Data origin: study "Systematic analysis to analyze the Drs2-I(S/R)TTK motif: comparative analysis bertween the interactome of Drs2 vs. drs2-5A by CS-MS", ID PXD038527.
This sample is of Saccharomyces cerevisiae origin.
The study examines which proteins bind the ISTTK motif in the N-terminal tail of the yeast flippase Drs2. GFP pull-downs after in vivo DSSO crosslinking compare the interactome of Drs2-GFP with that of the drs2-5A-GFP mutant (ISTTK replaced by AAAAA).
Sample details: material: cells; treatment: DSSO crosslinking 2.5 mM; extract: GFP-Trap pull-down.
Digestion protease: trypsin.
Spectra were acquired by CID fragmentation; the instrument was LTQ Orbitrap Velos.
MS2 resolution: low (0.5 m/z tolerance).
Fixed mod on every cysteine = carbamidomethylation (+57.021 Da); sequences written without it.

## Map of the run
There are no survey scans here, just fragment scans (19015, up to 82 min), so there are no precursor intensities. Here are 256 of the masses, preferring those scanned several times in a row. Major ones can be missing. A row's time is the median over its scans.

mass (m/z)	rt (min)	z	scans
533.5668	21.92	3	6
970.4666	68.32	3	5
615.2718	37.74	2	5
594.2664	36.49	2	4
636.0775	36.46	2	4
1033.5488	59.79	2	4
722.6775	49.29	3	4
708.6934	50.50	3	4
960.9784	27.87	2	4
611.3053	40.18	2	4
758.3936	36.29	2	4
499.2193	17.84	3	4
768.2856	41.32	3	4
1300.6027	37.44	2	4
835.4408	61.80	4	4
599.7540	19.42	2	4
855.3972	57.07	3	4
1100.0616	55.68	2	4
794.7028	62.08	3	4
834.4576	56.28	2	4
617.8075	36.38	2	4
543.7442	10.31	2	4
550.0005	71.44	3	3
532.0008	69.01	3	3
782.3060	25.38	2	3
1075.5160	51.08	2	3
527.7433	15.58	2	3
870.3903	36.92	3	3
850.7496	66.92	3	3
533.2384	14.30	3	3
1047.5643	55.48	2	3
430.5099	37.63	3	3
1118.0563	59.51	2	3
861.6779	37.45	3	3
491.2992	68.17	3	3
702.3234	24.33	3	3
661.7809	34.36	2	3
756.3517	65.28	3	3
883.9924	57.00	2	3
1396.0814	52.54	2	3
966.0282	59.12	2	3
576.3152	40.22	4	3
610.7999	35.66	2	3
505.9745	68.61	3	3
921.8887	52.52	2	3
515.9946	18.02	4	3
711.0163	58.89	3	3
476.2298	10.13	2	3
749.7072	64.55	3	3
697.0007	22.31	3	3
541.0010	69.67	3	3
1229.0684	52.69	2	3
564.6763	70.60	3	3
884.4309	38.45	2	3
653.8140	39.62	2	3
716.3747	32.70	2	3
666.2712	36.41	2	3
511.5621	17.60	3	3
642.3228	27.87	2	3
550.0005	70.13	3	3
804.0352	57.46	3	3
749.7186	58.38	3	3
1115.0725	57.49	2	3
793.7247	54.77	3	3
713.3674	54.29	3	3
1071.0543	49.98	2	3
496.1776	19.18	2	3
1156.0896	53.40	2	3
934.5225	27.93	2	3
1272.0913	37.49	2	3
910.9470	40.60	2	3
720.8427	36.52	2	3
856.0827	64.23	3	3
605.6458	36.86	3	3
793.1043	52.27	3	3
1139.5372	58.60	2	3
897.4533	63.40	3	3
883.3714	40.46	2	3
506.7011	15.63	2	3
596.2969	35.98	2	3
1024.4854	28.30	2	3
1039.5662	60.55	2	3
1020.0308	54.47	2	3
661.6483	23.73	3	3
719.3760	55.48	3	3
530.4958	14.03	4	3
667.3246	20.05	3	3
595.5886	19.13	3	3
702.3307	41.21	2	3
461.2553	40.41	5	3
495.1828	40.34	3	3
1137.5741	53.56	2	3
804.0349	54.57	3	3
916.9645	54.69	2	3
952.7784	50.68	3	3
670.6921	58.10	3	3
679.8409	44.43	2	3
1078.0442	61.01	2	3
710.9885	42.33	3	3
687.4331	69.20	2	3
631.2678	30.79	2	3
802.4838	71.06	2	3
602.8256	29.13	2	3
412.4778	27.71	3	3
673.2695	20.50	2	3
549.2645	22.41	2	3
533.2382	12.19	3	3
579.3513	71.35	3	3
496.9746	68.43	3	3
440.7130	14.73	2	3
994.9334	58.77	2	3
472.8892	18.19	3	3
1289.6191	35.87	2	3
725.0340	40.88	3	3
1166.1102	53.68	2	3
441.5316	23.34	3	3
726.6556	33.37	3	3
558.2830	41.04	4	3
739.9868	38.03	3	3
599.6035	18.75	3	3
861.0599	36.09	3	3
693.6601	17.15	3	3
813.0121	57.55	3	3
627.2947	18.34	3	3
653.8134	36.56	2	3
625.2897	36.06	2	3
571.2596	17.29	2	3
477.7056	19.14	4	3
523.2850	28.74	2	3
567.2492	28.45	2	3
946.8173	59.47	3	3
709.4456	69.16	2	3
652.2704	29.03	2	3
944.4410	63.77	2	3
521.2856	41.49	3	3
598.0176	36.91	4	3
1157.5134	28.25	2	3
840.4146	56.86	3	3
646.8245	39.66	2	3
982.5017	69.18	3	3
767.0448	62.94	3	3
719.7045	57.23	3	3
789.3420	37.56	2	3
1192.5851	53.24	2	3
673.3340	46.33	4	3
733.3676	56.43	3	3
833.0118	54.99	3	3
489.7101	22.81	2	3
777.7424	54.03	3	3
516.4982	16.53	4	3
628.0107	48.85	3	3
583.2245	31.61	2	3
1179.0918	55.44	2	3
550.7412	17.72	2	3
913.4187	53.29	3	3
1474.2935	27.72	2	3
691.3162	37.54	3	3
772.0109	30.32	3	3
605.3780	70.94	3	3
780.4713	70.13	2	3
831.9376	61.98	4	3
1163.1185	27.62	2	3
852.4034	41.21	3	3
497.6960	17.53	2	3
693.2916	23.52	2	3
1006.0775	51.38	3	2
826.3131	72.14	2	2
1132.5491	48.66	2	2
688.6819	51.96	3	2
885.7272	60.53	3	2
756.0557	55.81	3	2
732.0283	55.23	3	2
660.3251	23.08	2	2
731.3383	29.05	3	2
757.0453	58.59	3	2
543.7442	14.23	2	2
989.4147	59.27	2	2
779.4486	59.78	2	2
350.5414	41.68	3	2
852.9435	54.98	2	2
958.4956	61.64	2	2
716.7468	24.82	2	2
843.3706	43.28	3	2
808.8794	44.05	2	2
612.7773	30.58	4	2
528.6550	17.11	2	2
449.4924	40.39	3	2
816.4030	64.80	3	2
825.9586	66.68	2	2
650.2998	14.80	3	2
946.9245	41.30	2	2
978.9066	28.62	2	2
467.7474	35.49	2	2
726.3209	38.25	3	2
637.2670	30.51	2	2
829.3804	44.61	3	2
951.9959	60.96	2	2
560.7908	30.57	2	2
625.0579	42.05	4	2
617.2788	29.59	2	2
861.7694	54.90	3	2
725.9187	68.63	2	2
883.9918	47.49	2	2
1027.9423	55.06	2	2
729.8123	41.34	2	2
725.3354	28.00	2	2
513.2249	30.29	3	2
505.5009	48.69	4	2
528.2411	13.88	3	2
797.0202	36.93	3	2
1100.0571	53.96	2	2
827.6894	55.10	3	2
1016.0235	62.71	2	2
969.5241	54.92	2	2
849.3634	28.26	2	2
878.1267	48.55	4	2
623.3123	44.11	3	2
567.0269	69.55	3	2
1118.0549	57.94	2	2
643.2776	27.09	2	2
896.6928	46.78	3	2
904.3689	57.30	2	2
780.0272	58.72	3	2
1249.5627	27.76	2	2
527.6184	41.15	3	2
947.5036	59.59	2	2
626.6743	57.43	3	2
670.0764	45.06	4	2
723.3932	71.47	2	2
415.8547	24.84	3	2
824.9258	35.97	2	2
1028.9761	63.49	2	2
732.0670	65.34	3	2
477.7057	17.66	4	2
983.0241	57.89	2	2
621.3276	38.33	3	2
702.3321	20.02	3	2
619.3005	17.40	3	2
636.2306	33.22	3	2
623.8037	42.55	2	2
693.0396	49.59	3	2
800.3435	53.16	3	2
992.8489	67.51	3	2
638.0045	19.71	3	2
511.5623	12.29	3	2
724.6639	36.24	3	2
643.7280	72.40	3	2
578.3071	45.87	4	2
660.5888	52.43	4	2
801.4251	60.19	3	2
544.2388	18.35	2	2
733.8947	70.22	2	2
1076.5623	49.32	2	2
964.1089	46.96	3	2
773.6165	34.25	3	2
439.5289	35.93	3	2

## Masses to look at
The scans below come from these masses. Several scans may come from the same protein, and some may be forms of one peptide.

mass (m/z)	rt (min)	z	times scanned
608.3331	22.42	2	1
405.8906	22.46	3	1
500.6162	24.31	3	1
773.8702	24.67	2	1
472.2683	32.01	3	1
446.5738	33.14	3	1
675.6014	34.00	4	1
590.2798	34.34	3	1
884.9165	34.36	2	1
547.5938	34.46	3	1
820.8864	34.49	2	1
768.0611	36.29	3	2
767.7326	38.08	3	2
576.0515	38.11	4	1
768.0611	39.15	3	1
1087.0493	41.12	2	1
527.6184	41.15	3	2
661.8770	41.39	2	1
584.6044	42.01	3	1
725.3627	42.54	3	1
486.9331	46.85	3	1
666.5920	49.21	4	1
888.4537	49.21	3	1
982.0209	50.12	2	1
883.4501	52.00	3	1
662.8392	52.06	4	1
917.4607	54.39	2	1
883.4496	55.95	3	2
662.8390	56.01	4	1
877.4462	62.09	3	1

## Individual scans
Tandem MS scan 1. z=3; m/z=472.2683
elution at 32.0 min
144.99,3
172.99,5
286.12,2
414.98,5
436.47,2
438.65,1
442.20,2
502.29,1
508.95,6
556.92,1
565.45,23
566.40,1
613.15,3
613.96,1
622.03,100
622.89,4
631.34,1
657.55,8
Ranked matches: {"TALLKEQELQNK": "almost certain"}
Peaks accounted for:
mz,ion
622.03,y_10++
565.45,y_9++
657.55,y_11++
508.95,y_8++
172.99,b_2
414.98,y_10+++
144.99,a_2

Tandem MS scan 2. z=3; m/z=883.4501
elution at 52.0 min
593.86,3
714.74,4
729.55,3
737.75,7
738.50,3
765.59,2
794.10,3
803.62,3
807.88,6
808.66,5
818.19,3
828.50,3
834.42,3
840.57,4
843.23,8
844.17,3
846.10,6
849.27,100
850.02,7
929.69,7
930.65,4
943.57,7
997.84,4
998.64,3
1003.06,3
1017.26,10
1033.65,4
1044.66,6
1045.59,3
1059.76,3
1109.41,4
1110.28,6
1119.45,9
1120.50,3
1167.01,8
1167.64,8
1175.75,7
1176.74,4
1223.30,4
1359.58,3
Ranked matches: {"INALNEHQLSTHDMN(deam)TLALVIDGK": "more likely than not", "INALN(deam)EHQLSTHDMNTLALVIDGK": "less likely", "INALNEHQ(deam)LSTHDMNTLALVIDGK": "less likely"}
Fragments explained for the leading candidate:
mz,ion
1119.45,y_20++
1167.01,y_21-H2O++ or y_21-NH3++
929.69,y_9
1044.66,y_10
714.74,y_13++
997.84,y_18++
1223.30,b_22++
930.65,y_9 isotope
1033.65,b_9
1003.06,b_18++
1045.59,y_10 isotope
828.50,y_8
1059.76,b_19++

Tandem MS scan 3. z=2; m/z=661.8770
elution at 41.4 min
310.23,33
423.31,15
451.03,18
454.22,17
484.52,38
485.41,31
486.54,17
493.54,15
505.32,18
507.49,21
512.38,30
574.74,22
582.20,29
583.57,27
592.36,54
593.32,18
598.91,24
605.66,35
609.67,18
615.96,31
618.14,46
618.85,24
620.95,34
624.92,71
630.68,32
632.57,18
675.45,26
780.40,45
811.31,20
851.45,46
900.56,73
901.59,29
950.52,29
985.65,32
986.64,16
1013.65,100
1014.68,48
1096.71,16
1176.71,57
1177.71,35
Ranked matches: {"LLERYPQLYK": "almost certain"}
Peaks accounted for:
mz,ion
1013.65,b_8
900.56,b_7
1176.71,b_9
1014.68,b_8 isotope
484.52,y_7++
1177.71,b_9 isotope
605.66,y_9++
310.23,y_2
512.38,b_4
901.59,b_7 isotope
950.52,y_7-NH3
675.45,b_5
507.49,b_8++
451.03,b_7++
1096.71,y_8
423.31,y_3

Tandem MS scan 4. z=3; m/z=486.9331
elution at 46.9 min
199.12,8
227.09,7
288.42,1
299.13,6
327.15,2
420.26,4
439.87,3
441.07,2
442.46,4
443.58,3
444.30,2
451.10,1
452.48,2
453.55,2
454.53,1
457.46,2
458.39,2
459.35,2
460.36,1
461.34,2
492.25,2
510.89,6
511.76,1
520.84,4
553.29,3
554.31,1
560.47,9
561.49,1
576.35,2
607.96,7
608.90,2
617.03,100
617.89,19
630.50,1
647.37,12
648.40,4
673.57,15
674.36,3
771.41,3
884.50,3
Ranked matches: {"LLLVHGSWSYQR": "almost certain"}
Peaks accounted for:
mz,ion
617.03,y_10++
673.57,y_11++
560.47,y_9++
199.12,a_2
607.96,y_10-H2O++
227.09,b_2
510.89,y_8++
442.46,y_7++
553.29,y_4
554.31,y_4 isotope

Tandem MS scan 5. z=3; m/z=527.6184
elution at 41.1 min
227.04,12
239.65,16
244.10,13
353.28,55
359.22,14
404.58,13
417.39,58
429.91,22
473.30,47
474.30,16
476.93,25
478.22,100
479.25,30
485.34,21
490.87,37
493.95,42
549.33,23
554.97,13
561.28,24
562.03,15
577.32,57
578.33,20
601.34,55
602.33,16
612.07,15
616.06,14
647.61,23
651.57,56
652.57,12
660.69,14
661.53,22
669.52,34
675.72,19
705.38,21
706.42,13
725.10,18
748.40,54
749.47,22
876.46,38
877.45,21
Ranked matches: {"SRPHVQQFQNAIR": "almost certain"}
Peaks accounted for:
mz,ion
478.22,b_4
417.39,b_7++
577.32,b_5
601.34,y_5
353.28,b_6++
748.40,y_6
473.30,y_4
876.46,y_7
490.87,b_8++
669.52,y_11++
479.25,b_4 isotope
647.61,b_11++
549.33,a_5
749.47,y_6 isotope
877.45,y_7 isotope
705.38,b_6
578.33,b_5 isotope
602.33,y_5 isotope
239.65,b_4++
474.30,y_4 isotope
612.07,b_10++
359.22,y_3
554.97,b_9++
244.10,b_2
227.04,b_2-NH3

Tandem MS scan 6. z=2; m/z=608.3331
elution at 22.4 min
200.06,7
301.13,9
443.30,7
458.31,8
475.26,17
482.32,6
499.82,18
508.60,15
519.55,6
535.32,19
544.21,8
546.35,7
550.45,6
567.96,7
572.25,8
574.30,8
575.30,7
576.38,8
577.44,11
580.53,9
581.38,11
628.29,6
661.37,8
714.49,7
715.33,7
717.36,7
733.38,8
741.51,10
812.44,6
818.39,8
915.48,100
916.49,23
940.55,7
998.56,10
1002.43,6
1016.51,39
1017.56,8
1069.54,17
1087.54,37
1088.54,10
Ranked matches: {"KATPTELAQEK": "almost certain"}
Peaks accounted for:
mz,ion
915.48,y_8
1016.51,y_9
1087.54,y_10
916.49,y_8 isotope
535.32,b_10++ or y_10-H2O++
499.82,y_9-H2O++
475.26,y_4
1069.54,b_10
741.51,b_7
1088.54,y_10 isotope
998.56,y_9-H2O
301.13,b_3
1017.56,y_9 isotope
458.31,y_8++ or y_4-NH3
818.39,y_7
544.21,y_10++
717.36,y_6
200.06,b_2
940.55,b_9
812.44,b_8
628.29,b_6
482.32,b_5-NH3

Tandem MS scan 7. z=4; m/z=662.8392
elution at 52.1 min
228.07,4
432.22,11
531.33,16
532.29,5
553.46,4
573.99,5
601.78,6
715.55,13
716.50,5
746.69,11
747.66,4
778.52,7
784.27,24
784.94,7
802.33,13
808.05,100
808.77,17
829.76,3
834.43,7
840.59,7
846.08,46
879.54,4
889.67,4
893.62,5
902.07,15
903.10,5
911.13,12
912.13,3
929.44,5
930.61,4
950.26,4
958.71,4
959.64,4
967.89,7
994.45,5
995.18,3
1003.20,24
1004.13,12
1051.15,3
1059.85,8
Ranked matches: {"INALN(deam)EHQLSTHDMNTLALVIDGK": "about even", "INALNEHQLSTHDMN(deam)TLALVIDGK": "less likely", "INALNEHQ(deam)LSTHDMNTLALVIDGK": "less likely", "IN(deam)ALNEHQLSTHDMNTLALVIDGK": "less likely"}
Fragments explained for the leading candidate:
mz,ion
808.05,y_15++
846.08,y_23+++
784.27,y_21+++
1003.20,b_18++
531.33,y_5
902.07,b_16-H2O++
715.55,y_7
911.13,b_16++
746.69,y_20+++
432.22,y_4
1059.85,b_19++
716.50,y_7 isotope
929.44,y_9
532.29,y_5 isotope
930.61,y_9 isotope
228.07,b_2

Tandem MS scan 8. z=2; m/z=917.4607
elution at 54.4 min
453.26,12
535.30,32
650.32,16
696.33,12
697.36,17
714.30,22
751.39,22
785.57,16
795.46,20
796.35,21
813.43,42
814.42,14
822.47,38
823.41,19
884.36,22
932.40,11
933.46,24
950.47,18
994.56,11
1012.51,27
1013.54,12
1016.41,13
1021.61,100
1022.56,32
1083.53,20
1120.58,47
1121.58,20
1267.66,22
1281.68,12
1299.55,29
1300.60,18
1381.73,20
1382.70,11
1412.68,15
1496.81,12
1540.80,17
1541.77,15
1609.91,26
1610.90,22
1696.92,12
Ranked matches: {"HSLDNFVAQATDLQFK": "almost certain"}
Peaks accounted for:
mz,ion
1021.61,y_9
1120.58,y_10
813.43,b_7
822.47,y_7
535.30,y_4
1022.56,y_9 isotope
1299.55,b_12
1012.51,b_9
1609.91,y_14
933.46,y_8-NH3
751.39,y_6
714.30,b_6
884.36,b_8
1610.90,y_14 isotope
1267.66,y_11
796.35,b_7-NH3
1121.58,y_10 isotope
1381.73,y_12
795.46,b_7-H2O
1083.53,b_10
823.41,y_7 isotope
950.47,y_8
1300.60,b_12 isotope
1540.80,b_14
697.36,b_6-NH3
650.32,y_5
1412.68,b_13
1541.77,b_14 isotope
814.42,b_7 isotope
696.33,b_6-H2O
1281.68,b_12-H2O
1496.81,y_13
1013.54,b_9 isotope
453.26,b_4
1696.92,y_15
1382.70,y_12 isotope
994.56,b_9-H2O
932.40,y_8-H2O

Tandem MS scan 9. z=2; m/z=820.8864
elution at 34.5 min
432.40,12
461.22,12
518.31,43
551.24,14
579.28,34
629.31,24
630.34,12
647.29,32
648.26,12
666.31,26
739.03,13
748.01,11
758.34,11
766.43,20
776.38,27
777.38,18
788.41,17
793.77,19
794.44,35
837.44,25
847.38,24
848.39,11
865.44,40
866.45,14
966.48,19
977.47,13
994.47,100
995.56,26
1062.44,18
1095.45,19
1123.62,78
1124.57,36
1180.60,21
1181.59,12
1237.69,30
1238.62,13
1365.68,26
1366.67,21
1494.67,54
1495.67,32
Ranked matches: {"RGFAFSQAEEGGQEK": "almost certain"}
Peaks accounted for:
mz,ion
994.47,b_9
1123.62,b_10
1494.67,b_14
518.31,y_5
865.44,b_8
1124.57,b_10 isotope
794.44,b_7
579.28,b_5
1495.67,b_14 isotope
647.29,y_6
1237.69,b_12
776.38,y_7
666.31,b_6
995.56,b_9 isotope
1365.68,b_13
837.44,a_8
629.31,y_6-H2O
847.38,y_8
1366.67,b_13 isotope
1180.60,b_11
766.43,a_7
966.48,a_9
1062.44,y_10
551.24,a_5
866.45,b_8 isotope
1238.62,b_12 isotope
977.47,b_9-NH3
432.40,b_4
630.34,y_6-H2O isotope
461.22,y_4
1181.59,b_11 isotope
748.01,b_14++
758.34,y_7-H2O

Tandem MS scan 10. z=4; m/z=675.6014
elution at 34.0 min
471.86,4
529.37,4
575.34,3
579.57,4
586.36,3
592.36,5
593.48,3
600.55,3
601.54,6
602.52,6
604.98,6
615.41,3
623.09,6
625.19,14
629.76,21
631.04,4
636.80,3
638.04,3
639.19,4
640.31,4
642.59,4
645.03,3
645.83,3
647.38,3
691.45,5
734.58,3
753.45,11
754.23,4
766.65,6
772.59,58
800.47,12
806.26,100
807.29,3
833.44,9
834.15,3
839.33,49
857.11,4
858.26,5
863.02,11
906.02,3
Ranked matches: {"IAVTGGENNENTQAKDDAATKTPLIK": "almost certain"}
Peaks accounted for:
mz,ion
806.26,y_23+++
772.59,y_22+++
839.33,y_24+++ or b_9-NH3
800.47,y_7
753.45,y_21+++
863.02,y_25+++
833.44,y_24-H2O+++ or y_24-NH3+++

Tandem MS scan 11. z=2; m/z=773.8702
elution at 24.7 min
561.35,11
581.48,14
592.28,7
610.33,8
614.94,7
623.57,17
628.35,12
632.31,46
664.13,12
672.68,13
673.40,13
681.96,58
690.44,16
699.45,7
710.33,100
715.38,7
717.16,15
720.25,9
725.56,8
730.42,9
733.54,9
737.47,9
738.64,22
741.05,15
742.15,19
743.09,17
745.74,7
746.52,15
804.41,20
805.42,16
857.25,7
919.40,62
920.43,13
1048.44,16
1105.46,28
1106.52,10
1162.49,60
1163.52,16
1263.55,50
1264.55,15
Ranked matches: {"IAVTGGENN(deam)ENTQAK": "about even", "IAVTGGEN(deam)NENTQAK": "about even"}
Fragments explained for the leading candidate:
mz,ion
919.40,y_8
1162.49,y_11
681.96,y_13++
1263.55,y_12
632.31,y_12++
1105.46,y_10
690.44,y_6
1163.52,y_11 isotope
1048.44,y_9
1264.55,y_12 isotope
920.43,y_8 isotope
628.35,b_7
561.35,y_5
1106.52,y_10 isotope
610.33,b_7-H2O

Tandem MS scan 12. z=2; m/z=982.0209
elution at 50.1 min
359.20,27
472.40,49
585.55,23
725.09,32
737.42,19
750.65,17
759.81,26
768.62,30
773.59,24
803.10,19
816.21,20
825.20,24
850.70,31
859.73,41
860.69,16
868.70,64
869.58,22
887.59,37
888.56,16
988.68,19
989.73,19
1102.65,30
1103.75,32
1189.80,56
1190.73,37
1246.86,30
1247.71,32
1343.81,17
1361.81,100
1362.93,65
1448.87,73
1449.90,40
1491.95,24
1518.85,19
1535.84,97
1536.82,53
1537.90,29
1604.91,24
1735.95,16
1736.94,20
Ranked matches: {"NISLSSN(deam)GSNTNSTIILVK": "more likely than not", "NISLSSNGSN(deam)TNSTIILVK": "less likely", "NISLSSNGSNTN(deam)STIILVK": "less likely"}
Fragments explained for the leading candidate:
mz,ion
1361.81,y_13
1535.84,y_15
1448.87,y_14
1362.93,y_13 isotope
868.70,y_17++
1189.80,y_11
1536.82,y_15 isotope
472.40,y_4
1449.90,y_14 isotope
1190.73,y_11 isotope
887.59,y_8
725.09,y_14++
768.62,y_15++
1246.86,y_12
1102.65,y_10
359.20,y_3
1491.95,b_15
1604.91,b_16
825.20,y_16++
773.59,y_7
585.55,y_5
816.21,y_16-H2O++
1736.94,y_17 isotope
1518.85,y_15-NH3
988.68,y_9
1343.81,y_13-H2O
1735.95,y_17
888.56,y_8 isotope

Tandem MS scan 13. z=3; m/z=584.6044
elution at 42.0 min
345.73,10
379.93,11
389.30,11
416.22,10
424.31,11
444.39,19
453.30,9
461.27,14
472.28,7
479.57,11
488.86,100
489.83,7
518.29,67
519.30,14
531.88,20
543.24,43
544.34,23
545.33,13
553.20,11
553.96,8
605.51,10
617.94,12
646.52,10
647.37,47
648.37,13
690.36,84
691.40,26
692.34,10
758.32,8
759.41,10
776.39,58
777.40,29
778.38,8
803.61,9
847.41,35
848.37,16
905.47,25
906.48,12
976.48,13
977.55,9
Compared with scan 9, the neutral mass is about 111.03 Da heavier. Recurring here: scan 9's y_4, y_5, y_6, y_7 and y_8. Moved by the same mass, divided by the ion's charge: scan 9's b_4 to 543.24 (b_5 here), b_5 to 690.36 (b_6 here), b_7 to 905.47 (b_8 here), b_8 to 976.48 (b_9 here), b_14++ to 803.61 (b_15++ here).
Ranked matches: {"(pyro)-QRGFAFSQAEEGGQEK": "almost certain"}
Peaks accounted for:
mz,ion
488.86,b_9++
690.36,b_6
518.29,y_5
776.39,y_7
647.37,y_6
543.24,b_5
847.41,y_8
691.40,b_6 isotope
905.47,b_8
531.88,y_10++
848.37,y_8 isotope
519.30,y_5 isotope
461.27,y_4
648.37,y_6 isotope
976.48,b_9
617.94,b_11++
906.48,b_8 isotope
553.20,b_10++
424.31,y_8++
646.52,b_12++
345.73,b_6++
759.41,b_7-H2O or y_7-NH3
605.51,y_11++
803.61,b_15++
453.30,b_8++
977.55,b_9 isotope
758.32,y_7-H2O
472.28,b_4

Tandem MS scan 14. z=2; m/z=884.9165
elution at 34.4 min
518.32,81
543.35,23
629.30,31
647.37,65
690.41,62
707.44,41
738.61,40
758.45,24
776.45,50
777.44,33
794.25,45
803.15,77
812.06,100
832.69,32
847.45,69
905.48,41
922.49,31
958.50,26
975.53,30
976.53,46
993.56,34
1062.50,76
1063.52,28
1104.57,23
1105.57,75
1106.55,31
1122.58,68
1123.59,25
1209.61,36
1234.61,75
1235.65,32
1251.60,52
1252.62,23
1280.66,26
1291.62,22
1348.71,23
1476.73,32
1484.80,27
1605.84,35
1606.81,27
Relative to scan 13, this peptide measures about 17.03 Da heavier. Shared peaks include that scan's y_5, y_6 and y_8. Moved by the same mass: scan 13's b_6 to 707.44, b_8 to 922.49, b_9 to 993.56.
Ranked matches: {"QRGFAFSQAEEGGQEK": "almost certain"}
Peaks accounted for:
mz,ion
812.06,b_15++ or y_15-H2O++
518.32,y_5
1062.50,y_10
1105.57,b_10-NH3
1234.61,b_11-NH3
847.45,y_8
1122.58,b_10
647.37,y_6
690.41,b_6-NH3
1251.60,b_11
776.45,y_7 or b_7-H2O
976.53,b_9-NH3
905.48,b_8-NH3
707.44,b_6
1209.61,y_11
993.56,b_9
1476.73,b_14-NH3
1235.65,b_11-NH3 isotope
922.49,b_8
1106.55,b_10-NH3 isotope
975.53,y_9
1063.52,y_10 isotope
1484.80,y_14
958.50,y_9-NH3
1280.66,y_12
1123.59,b_10 isotope
758.45,y_7-H2O
1348.71,b_13-NH3
1104.57,b_10-H2O
543.35,b_5-NH3
1252.62,b_11 isotope
1291.62,b_12-NH3

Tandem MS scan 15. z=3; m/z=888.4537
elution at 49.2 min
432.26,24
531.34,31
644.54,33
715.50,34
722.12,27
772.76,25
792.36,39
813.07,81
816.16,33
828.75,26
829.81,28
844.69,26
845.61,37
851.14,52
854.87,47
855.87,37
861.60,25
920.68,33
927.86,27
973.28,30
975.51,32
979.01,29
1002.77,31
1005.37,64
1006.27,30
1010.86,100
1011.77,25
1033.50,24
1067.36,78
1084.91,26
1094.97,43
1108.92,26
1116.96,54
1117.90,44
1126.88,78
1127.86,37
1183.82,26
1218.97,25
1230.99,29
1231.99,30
Ranked matches: {"INALNEHQLSTHDM(ox)NTLALVIDGK": "almost certain"}
Peaks accounted for:
mz,ion
1010.86,b_18++
813.07,y_22+++
1067.36,b_19++
1126.88,y_20++
1005.37,y_18++
1116.96,b_20++
851.14,y_23+++
792.36,b_7
715.50,y_7
920.68,b_8
644.54,y_6
816.16,y_15++
531.34,y_5
1230.99,b_22++
722.12,y_13++
828.75,y_8
1218.97,y_22++
772.76,y_14++
1033.50,b_9
432.26,y_4

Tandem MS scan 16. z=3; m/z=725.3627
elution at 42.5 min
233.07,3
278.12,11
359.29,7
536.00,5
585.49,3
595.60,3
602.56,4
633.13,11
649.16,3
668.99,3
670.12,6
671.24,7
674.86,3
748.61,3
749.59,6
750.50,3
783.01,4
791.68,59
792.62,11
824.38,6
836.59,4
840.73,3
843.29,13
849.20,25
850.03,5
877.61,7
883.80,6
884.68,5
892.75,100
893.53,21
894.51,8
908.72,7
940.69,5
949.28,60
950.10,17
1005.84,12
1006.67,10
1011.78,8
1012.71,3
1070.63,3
Against scan 5, this peptide measures about 593.23 Da heavier. The peaks in common include scan 5's y_3. Shifted by that mass, divided by the ion's charge: that scan's b_4++ to 536.00 (b_9++ here), b_10++ to 908.72 (b_15++ here).
Ranked matches: {"YNISDSRPHVQQFQN(deam)AIR": "highly likely", "YNISDSRPHVQQFQ(deam)NAIR": "less likely"}
Fragments explained for the leading candidate:
mz,ion
892.75,y_15++
949.28,y_16++
791.68,y_13++
849.20,y_14++
1005.84,y_8
633.13,y_16+++
278.12,b_2
1006.67,y_8 isotope
877.61,y_7
908.72,b_15++
359.29,y_3
749.59,y_6
670.12,y_11++
536.00,b_9++
836.59,b_7
602.56,y_5
1070.63,b_9
750.50,y_6 isotope

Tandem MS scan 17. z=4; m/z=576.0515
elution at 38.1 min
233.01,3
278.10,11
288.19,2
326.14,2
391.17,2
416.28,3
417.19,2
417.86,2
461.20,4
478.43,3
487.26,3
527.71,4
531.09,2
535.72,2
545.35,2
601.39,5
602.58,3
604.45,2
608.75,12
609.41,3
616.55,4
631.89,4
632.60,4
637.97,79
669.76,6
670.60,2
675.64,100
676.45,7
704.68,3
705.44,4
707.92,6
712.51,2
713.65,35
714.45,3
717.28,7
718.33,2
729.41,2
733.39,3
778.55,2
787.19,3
Compared with scan 16, the neutral mass is about 127.11 Da heavier. The peaks in common include scan 16's b_2. Moved by the same mass, divided by the ion's charge: scan 16's y_5 to 729.41 (y_6 here), y_11++ to 733.39 (y_12++ here), y_16+++ to 675.64 (y_17+++ here).
Ranked matches: {"YNISDSRPHVQQFQNAIRK": "almost certain"}
Peaks accounted for:
mz,ion
675.64,y_17+++
637.97,y_16+++
713.65,b_12++ or y_18+++
608.75,y_15+++
278.10,b_2
601.39,y_5
461.20,b_4-NH3
616.55,y_10++
416.28,y_3
487.26,y_4
733.39,y_12++
729.41,y_6
391.17,b_3

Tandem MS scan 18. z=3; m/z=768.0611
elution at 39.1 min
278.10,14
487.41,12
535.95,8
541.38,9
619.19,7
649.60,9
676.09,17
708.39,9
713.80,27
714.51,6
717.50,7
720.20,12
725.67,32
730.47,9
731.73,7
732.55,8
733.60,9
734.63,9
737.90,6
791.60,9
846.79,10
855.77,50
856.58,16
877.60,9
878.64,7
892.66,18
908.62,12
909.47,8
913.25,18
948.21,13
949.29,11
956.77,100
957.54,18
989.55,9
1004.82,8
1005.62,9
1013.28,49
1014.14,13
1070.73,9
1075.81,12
Relative to scan 17, the neutral mass is about 0.98 Da heavier. The peaks in common include scan 17's b_2, y_4 and y_17+++.
Ranked matches: {"YNISDSRPHVQQFQN(deam)AIRK": "highly likely", "YNISDSRPHVQQFQ(deam)NAIRK": "less likely"}
Fragments explained for the leading candidate:
mz,ion
956.77,y_16++
855.77,y_14++
1013.28,y_17++
913.25,y_15++
676.09,y_17+++
278.10,b_2
908.62,b_15++
487.41,y_4
649.60,b_11++
730.47,y_6
877.60,y_7
1005.62,y_8
535.95,b_9++

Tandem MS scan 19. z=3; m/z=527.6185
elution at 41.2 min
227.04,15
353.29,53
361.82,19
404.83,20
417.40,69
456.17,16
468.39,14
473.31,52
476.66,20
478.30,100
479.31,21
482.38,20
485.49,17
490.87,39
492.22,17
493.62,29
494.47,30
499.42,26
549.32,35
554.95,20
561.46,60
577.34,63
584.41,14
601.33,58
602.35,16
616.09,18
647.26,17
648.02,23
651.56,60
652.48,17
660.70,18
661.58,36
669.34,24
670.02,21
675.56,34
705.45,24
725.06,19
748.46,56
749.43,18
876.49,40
Same precursor as scan 5 and at about the same time. The peaks in common include that scan's b_8++, b_9++, b_11++, y_4, y_5, y_6, y_7 and y_11++.
Ranked matches: {"SRPHVQQFQNAIR": "almost certain"}
Peaks accounted for:
mz,ion
478.30,b_4
417.40,b_7++
577.34,b_5
601.33,y_5
748.46,y_6
353.29,b_6++
473.31,y_4
876.49,y_7
490.87,b_8++
669.34,y_11++
705.45,b_6
479.31,b_4 isotope
554.95,b_9++
749.43,y_6 isotope
647.26,b_11++
602.35,y_5 isotope
227.04,b_2-NH3

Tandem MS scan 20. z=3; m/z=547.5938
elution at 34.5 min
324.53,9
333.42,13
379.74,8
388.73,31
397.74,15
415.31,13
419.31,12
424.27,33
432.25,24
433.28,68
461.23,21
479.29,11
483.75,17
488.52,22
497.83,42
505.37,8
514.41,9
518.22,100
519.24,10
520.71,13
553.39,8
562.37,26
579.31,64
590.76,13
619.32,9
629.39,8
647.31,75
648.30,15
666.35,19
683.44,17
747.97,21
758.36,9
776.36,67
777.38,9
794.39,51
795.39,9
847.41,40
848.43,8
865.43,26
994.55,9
The same neutral mass as scan 9, in a different charge state and at about the same time. Recurring here: that scan's b_8, b_9, b_14++, y_4, y_5, y_6, y_7 and y_8.
Ranked matches: {"RGFAFSQAEEGGQEK": "almost certain"}
Peaks accounted for:
mz,ion
518.22,y_5
647.31,y_6
433.28,b_8++
776.36,y_7
579.31,b_5
794.39,b_7
497.83,b_9++
847.41,y_8
424.27,y_8++
388.73,y_7++
865.43,b_8
562.37,b_10++ or b_5-NH3
432.25,b_4
488.52,y_9++
747.97,b_14++
461.23,y_4
666.35,b_6
683.44,b_13++
397.74,b_7++
590.76,b_11++
415.31,y_8-H2O++ or b_4-NH3
479.29,y_9-H2O++
519.24,y_5 isotope
994.55,b_9
758.36,y_7-H2O
777.38,y_7 isotope
619.32,b_12++
795.39,b_7 isotope
848.43,y_8 isotope
553.39,b_10-H2O++
379.74,y_7-H2O++

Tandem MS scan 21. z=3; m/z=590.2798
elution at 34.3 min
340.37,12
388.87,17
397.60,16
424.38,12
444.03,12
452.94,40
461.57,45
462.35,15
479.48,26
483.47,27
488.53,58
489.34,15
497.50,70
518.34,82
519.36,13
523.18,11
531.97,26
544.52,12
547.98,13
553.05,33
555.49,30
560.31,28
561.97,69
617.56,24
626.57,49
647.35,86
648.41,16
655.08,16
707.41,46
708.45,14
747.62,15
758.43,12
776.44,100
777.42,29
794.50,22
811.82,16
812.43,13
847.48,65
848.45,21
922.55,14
Same neutral mass as scan 14, in a different charge state and at about the same time. The peaks in common include that scan's b_6, b_8, y_5, y_6 and y_8.
Ranked matches: {"QRGFAFSQAEEGGQEK": "almost certain"}
Peaks accounted for:
mz,ion
776.44,y_7
647.35,y_6
518.34,y_5
497.50,b_9++
561.97,b_10++
847.48,y_8
488.53,y_9++
626.57,b_11++
707.41,b_6
452.94,b_8-H2O++
553.05,b_10-H2O++
560.31,b_5
531.97,y_10++
479.48,y_9-H2O++
617.56,b_11-H2O++
794.50,b_7
848.45,y_8 isotope
388.87,y_7++ or b_7-H2O++
648.41,y_6 isotope
655.08,b_12++
747.62,b_14++
708.45,b_6 isotope
922.55,b_8
519.36,y_5 isotope
547.98,y_15+++
758.43,y_7-H2O
424.38,y_8++

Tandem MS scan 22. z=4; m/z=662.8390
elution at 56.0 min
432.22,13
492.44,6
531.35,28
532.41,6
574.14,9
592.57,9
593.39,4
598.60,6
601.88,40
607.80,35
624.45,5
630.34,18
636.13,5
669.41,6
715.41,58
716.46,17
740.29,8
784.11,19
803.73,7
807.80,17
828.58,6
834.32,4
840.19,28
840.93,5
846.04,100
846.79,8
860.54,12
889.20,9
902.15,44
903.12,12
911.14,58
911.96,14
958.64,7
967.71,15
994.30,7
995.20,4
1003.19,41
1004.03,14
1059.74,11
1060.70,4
Ranked matches: {"IN(deam)ALNEHQLSTHDMNTLALVIDGK": "about even", "INALN(deam)EHQLSTHDMNTLALVIDGK": "less likely", "INALNEHQ(deam)LSTHDMNTLALVIDGK": "less likely"}
Fragments explained for the leading candidate:
mz,ion
846.04,y_23+++
715.41,y_7
911.14,b_16++
902.15,b_16-H2O++
1003.19,b_18++
607.80,b_16+++
531.35,y_5
784.11,y_21+++
807.80,y_15++ or y_22+++
716.46,y_7 isotope
967.71,b_17++
432.22,y_4
860.54,b_15++
1059.74,b_19++
574.14,b_15+++
958.64,b_17-H2O++
532.41,y_5 isotope
828.58,y_8

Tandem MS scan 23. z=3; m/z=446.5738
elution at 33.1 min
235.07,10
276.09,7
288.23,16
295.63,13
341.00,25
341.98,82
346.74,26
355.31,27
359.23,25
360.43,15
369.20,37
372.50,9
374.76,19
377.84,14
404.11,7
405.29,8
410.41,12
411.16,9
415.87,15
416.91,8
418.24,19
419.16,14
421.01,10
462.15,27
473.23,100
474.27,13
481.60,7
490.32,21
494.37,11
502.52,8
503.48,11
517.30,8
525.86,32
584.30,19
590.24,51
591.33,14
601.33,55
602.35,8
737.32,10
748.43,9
Compared with scan 5, this peptide measures about 243.13 Da lighter. Shared peaks include that scan's y_3, y_4, y_5 and y_6. Moved by the same mass, divided by the ion's charge: that scan's b_4 to 235.07 (b_2 here), b_6 to 462.15 (b_4 here), b_7++ to 295.63 (b_5++ here), b_8++ to 369.20 (b_6++ here), b_10++ to 490.32 (b_8++ here).
Ranked matches: {"PHVQQFQNAIR": "almost certain"}
Peaks accounted for:
mz,ion
473.23,y_4
601.33,y_5
590.24,b_5
369.20,b_6++
525.86,b_9++
462.15,b_4
359.23,y_3
490.32,b_8++
374.76,y_6++
584.30,y_5-NH3
288.23,y_2
591.33,b_5 isotope
295.63,b_5++
474.27,y_4 isotope
235.07,b_2
737.32,b_6
748.43,y_6
602.35,y_5 isotope

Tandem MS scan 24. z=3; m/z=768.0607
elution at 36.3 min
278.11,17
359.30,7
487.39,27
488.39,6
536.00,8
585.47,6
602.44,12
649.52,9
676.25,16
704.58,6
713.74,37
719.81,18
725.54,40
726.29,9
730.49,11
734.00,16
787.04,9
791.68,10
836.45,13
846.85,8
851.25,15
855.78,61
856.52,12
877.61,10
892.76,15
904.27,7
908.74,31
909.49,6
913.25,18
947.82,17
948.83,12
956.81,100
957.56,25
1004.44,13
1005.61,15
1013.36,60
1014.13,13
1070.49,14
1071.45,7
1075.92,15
Same precursor as scan 18, but 3 min earlier. Shared peaks include that scan's y_4, y_6, y_7, y_8, y_14++, y_15++, y_16++ and y_17++.
Ranked matches: {"YNISDSRPHVQQFQN(deam)AIRK": "highly likely"}
Peaks accounted for:
mz,ion
956.81,y_16++
855.78,y_14++
1013.36,y_17++
713.74,b_12++ or y_18+++
908.74,b_15++
487.39,y_4
719.81,b_18+++
913.25,y_15++
278.11,b_2
734.00,y_12++
851.25,b_14++
1005.61,y_8
1070.49,b_9 or y_18++
836.45,b_7
602.44,y_5
730.49,y_6
877.61,y_7
649.52,b_11++
787.04,b_13++
536.00,b_9++
904.27,y_15-H2O++
488.39,y_4 isotope
704.58,b_12-H2O++

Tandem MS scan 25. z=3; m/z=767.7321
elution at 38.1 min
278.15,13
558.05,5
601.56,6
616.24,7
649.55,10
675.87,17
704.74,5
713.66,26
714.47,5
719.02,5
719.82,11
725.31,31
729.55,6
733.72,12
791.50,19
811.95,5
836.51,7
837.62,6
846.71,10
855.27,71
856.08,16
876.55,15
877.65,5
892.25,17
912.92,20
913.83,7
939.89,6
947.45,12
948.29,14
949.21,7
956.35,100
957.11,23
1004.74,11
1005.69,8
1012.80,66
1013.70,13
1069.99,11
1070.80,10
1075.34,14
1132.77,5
The same neutral mass as scan 17, in a different charge state and at about the same time. Shared peaks include scan 17's b_2, y_5, y_6, y_10++ and y_12++.
Ranked matches: {"YNISDSRPHVQQFQNAIRK": "almost certain"}
Peaks accounted for:
mz,ion
956.35,y_16++
855.27,y_14++
1012.80,y_17++
713.66,b_12++ or y_18+++
912.92,y_15++
876.55,y_7
278.15,b_2
733.72,y_12++
1069.99,y_18++
1004.74,y_8
649.55,b_11++
1005.69,y_8 isotope
836.51,b_7
616.24,y_10++
601.56,y_5
729.55,y_6
811.95,y_13++
558.05,y_9-H2O++
1132.77,y_9
877.65,y_7 isotope

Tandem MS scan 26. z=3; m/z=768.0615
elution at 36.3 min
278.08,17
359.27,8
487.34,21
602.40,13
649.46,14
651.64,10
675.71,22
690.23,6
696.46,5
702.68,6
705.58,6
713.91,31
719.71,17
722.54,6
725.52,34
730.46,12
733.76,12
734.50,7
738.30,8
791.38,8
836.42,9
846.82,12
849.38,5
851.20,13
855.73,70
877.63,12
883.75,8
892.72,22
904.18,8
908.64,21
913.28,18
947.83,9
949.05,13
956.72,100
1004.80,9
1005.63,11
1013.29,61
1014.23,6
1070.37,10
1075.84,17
Same precursor as scan 18, but 3 min earlier. The peaks in common include scan 18's y_6, y_7, y_8, y_14++, y_15++, y_16++, y_17++ and y_17+++.
Ranked matches: {"YNISDSRPHVQQFQN(deam)AIRK": "highly likely"}
Peaks accounted for:
mz,ion
956.72,y_16++
855.73,y_14++
1013.29,y_17++
675.71,y_17+++
487.34,y_4
908.64,b_15++
913.28,y_15++
278.08,b_2
719.71,b_18+++
649.46,b_11++
851.20,b_14++
602.40,y_5
733.76,y_12++
730.46,y_6
877.63,y_7
1005.63,y_8
836.42,b_7
904.18,y_15-H2O++

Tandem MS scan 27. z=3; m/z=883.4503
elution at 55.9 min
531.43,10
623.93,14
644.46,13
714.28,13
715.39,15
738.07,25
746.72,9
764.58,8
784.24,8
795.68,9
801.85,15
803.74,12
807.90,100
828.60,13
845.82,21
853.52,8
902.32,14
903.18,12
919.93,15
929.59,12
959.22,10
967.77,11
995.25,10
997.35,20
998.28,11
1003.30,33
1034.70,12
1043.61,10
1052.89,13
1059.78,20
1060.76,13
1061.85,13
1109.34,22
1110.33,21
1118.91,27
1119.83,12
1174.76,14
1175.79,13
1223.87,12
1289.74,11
Ranked matches: {"INALN(deam)EHQLSTHDMNTLALVIDGK": "about even", "INALNEHQ(deam)LSTHDMNTLALVIDGK": "less likely", "IN(deam)ALNEHQLSTHDMNTLALVIDGK": "less likely"}
Fragments explained for the leading candidate:
mz,ion
807.90,y_15++ or y_22+++
1003.30,b_18++
738.07,b_13++
1109.34,b_20++
1059.78,b_19++
997.35,y_18++
715.39,y_7
1174.76,y_11
714.28,y_13++
644.46,y_6
828.60,y_8
803.74,b_14++
1034.70,b_9
929.59,y_9
1289.74,y_12
967.77,b_17++
1043.61,y_10
531.43,y_5
746.72,y_20+++
784.24,y_21+++
764.58,y_14++

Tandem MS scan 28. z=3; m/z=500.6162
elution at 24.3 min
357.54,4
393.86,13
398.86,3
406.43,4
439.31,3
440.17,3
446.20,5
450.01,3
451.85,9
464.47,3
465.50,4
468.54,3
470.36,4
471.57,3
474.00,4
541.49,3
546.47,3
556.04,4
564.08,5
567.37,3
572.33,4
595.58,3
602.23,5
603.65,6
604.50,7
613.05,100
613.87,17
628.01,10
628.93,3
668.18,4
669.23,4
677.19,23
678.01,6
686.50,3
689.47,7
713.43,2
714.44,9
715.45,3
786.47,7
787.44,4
Ranked matches: {"FKNRPAPSVEQVK": "almost certain"}
Peaks accounted for:
mz,ion
613.05,y_11++
677.19,y_12++
393.86,y_7++
628.01,b_11++
451.85,y_12+++
714.44,b_6
689.47,y_6
786.47,y_7
787.44,y_7 isotope
715.45,b_6 isotope
546.47,b_4

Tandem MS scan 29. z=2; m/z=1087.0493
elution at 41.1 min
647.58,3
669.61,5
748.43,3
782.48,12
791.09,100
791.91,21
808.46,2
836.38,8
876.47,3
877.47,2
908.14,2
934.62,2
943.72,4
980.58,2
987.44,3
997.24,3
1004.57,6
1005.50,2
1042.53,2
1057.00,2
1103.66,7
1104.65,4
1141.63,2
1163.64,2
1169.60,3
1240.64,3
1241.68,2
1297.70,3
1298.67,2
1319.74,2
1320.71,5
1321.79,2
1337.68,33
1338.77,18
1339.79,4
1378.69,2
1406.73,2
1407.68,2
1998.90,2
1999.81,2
Compared with scan 25, this peptide measures about 128.09 Da lighter. The peaks in common include scan 25's b_7. Shifted by that mass, divided by the ion's charge: scan 25's y_7 to 748.43 (y_6 here), y_8 to 876.47 (y_7 here), y_9 to 1004.57 (y_8 here), y_12++ to 669.61 (y_11++ here), y_14++ to 791.09 (y_13++ here).
Ranked matches: {"YNISDSRPHVQQFQNAIR": "almost certain"}
Peaks accounted for:
mz,ion
791.09,y_13++
1337.68,y_11
1338.77,y_11 isotope
836.38,b_7
1103.66,y_9
1004.57,y_8
669.61,y_11++
1320.71,y_11-NH3
1104.65,y_9 isotope
1297.70,b_11
876.47,y_7
748.43,y_6
987.44,y_8-NH3
1240.64,y_10
1169.60,b_10
1321.79,y_11-NH3 isotope
1407.68,b_12-H2O
1998.90,b_17
877.47,y_7 isotope
808.46,a_7
1241.68,y_10 isotope
1042.53,a_9
1141.63,a_10
1298.67,b_11 isotope
1319.74,y_11-H2O
1999.81,b_17 isotope

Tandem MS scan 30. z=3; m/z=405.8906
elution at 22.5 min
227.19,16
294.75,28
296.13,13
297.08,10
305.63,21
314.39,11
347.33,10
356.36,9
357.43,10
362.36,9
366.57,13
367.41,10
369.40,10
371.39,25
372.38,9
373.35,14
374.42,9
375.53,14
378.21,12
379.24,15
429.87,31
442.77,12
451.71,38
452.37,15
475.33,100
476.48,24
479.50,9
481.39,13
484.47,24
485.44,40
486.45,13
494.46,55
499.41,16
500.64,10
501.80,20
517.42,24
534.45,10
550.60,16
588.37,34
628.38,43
Ranked matches: {"KATPTELAQEK": "highly likely"}
Peaks accounted for:
mz,ion
475.33,y_4
628.38,b_6
588.37,y_5
294.75,y_5++
371.39,b_7++
476.48,y_4 isotope
499.41,b_5

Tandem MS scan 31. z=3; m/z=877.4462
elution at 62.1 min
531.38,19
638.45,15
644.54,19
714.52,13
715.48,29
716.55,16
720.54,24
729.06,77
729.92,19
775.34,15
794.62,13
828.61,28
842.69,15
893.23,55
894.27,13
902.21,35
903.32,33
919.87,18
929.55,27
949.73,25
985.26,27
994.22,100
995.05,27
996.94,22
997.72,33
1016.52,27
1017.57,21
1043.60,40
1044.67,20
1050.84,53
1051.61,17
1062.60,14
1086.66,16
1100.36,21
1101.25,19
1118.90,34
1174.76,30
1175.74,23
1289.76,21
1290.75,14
Ranked matches: {"IN(-nh3)ALNEHQLSTHDMNTLALVIDGK": "about even", "INALN(-nh3)EHQLSTHDMNTLALVIDGK": "less likely"}
Fragments explained for the leading candidate:
mz,ion
994.22,b_18++
729.06,b_13++
1050.84,b_19++
1043.60,y_10
902.21,b_16++
1118.90,y_20++
1174.76,y_11
715.48,y_7
828.61,y_8
929.55,y_9
1016.52,b_9
1175.74,y_11 isotope
996.94,y_18++
1017.57,b_9 isotope
1289.76,y_12
1100.36,b_20++
1044.67,y_10 isotope
531.38,y_5
644.54,y_6
716.55,y_7 isotope
775.34,b_7
638.45,b_6
1290.75,y_12 isotope
794.62,b_14++

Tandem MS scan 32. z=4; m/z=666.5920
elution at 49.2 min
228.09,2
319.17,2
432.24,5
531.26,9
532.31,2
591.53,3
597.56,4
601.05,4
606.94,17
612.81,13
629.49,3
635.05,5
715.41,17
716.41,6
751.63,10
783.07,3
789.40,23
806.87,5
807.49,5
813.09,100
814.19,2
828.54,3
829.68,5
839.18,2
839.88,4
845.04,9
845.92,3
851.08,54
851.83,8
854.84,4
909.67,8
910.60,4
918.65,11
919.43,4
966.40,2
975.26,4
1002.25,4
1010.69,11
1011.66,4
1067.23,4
The same neutral mass as scan 15, in a different charge state and at about the same time. Shared peaks include that scan's b_18++, b_19++, y_4, y_5, y_7, y_8, y_22+++ and y_23+++.
Ranked matches: {"INALNEHQLSTHDM(ox)NTLALVIDGK": "highly likely"}
Peaks accounted for:
mz,ion
813.09,y_22+++
851.08,y_23+++
789.40,y_21+++
715.41,y_7
606.94,b_16-H2O+++ or b_16-NH3+++
612.81,b_16+++
918.65,b_16++
1010.69,b_18++
751.63,y_20+++
531.26,y_5
716.41,y_7 isotope
432.24,y_4
1067.23,b_19++
828.54,y_8
228.09,b_2
319.17,y_3
532.31,y_5 isotope

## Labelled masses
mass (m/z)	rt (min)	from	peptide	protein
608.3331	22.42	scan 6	KATPTELAQEK	SEC7
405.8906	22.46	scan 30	KATPTELAQEK	SEC7
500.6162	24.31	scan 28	FKNRPAPSVEQVK	HOM2
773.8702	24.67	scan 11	IAVTGGENN(deam)ENTQAK (site uncertain)	IST2
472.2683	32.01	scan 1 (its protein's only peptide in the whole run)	TALLKEQELQNK	GPN2 (rests on one peptide)
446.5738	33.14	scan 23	PHVQQFQNAIR	DRS2
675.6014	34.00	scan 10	IAVTGGENNENTQAKDDAATKTPLIK	IST2
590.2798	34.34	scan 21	QRGFAFSQAEEGGQEK	DRS2
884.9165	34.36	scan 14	QRGFAFSQAEEGGQEK	DRS2
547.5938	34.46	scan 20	RGFAFSQAEEGGQEK	DRS2
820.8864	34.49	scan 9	RGFAFSQAEEGGQEK	DRS2
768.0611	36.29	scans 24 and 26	YNISDSRPHVQQFQN(deam)AIRK	DRS2
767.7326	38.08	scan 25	YNISDSRPHVQQFQNAIRK	DRS2
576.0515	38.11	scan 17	YNISDSRPHVQQFQNAIRK	DRS2
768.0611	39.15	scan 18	YNISDSRPHVQQFQN(deam)AIRK (site uncertain)	DRS2
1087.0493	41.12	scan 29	YNISDSRPHVQQFQNAIR	DRS2
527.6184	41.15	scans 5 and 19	SRPHVQQFQNAIR	DRS2
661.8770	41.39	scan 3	LLERYPQLYK	DRS2
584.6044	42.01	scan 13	(pyro)-QRGFAFSQAEEGGQEK	DRS2
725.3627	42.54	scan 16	YNISDSRPHVQQFQN(deam)AIR (site uncertain)	DRS2
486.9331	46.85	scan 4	LLLVHGSWSYQR	DRS2
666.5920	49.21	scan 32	INALNEHQLSTHDM(ox)NTLALVIDGK	DRS2
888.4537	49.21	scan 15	INALNEHQLSTHDM(ox)NTLALVIDGK	DRS2
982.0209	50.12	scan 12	NISLSSN(deam)GSNTNSTIILVK (site uncertain)	SEC7
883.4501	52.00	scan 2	INALNEHQLSTHDMN(deam)TLALVIDGK (site uncertain)	DRS2
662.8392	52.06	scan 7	INALN(deam)EHQLSTHDMNTLALVIDGK (site uncertain)	DRS2
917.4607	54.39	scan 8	HSLDNFVAQATDLQFK	SSO1
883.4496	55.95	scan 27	INALN(deam)EHQLSTHDMNTLALVIDGK (site uncertain)	DRS2
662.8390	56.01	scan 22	IN(deam)ALNEHQLSTHDMNTLALVIDGK (site uncertain)	DRS2
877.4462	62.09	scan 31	IN(-nh3)ALNEHQLSTHDMNTLALVIDGK (only a guess)	DRS2, if the peptide is right

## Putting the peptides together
- Scans 2, 3, 4, 5, 7, 9, 13, 14, 15, 16, 17, 18, 19, 20, 21, 22, 23, 24, 25, 26, 27, 29 and 32: 9 peptides of Phospholipid-transporting ATPase DRS2 (DRS2, P39524). These scans cover residues 877-900, 996-1007, 1072-1081, 1244-1262 and 1272-1287 of its 1355 residues. Scan 31 may belong here too.
- Scans 6, 12 and 30: 2 peptides of ADP-ribosylation factor guanine nucleotide-exchange factor SEC7 (SEC7, P11075). These scans cover residues 210-228 and 1238-1248 of its 2009 residues.
- Scans 10 and 11: 2 peptides of Increased sodium tolerance protein 2 (IST2, P38250). These scans cover residues 802-827 of its 946 residues.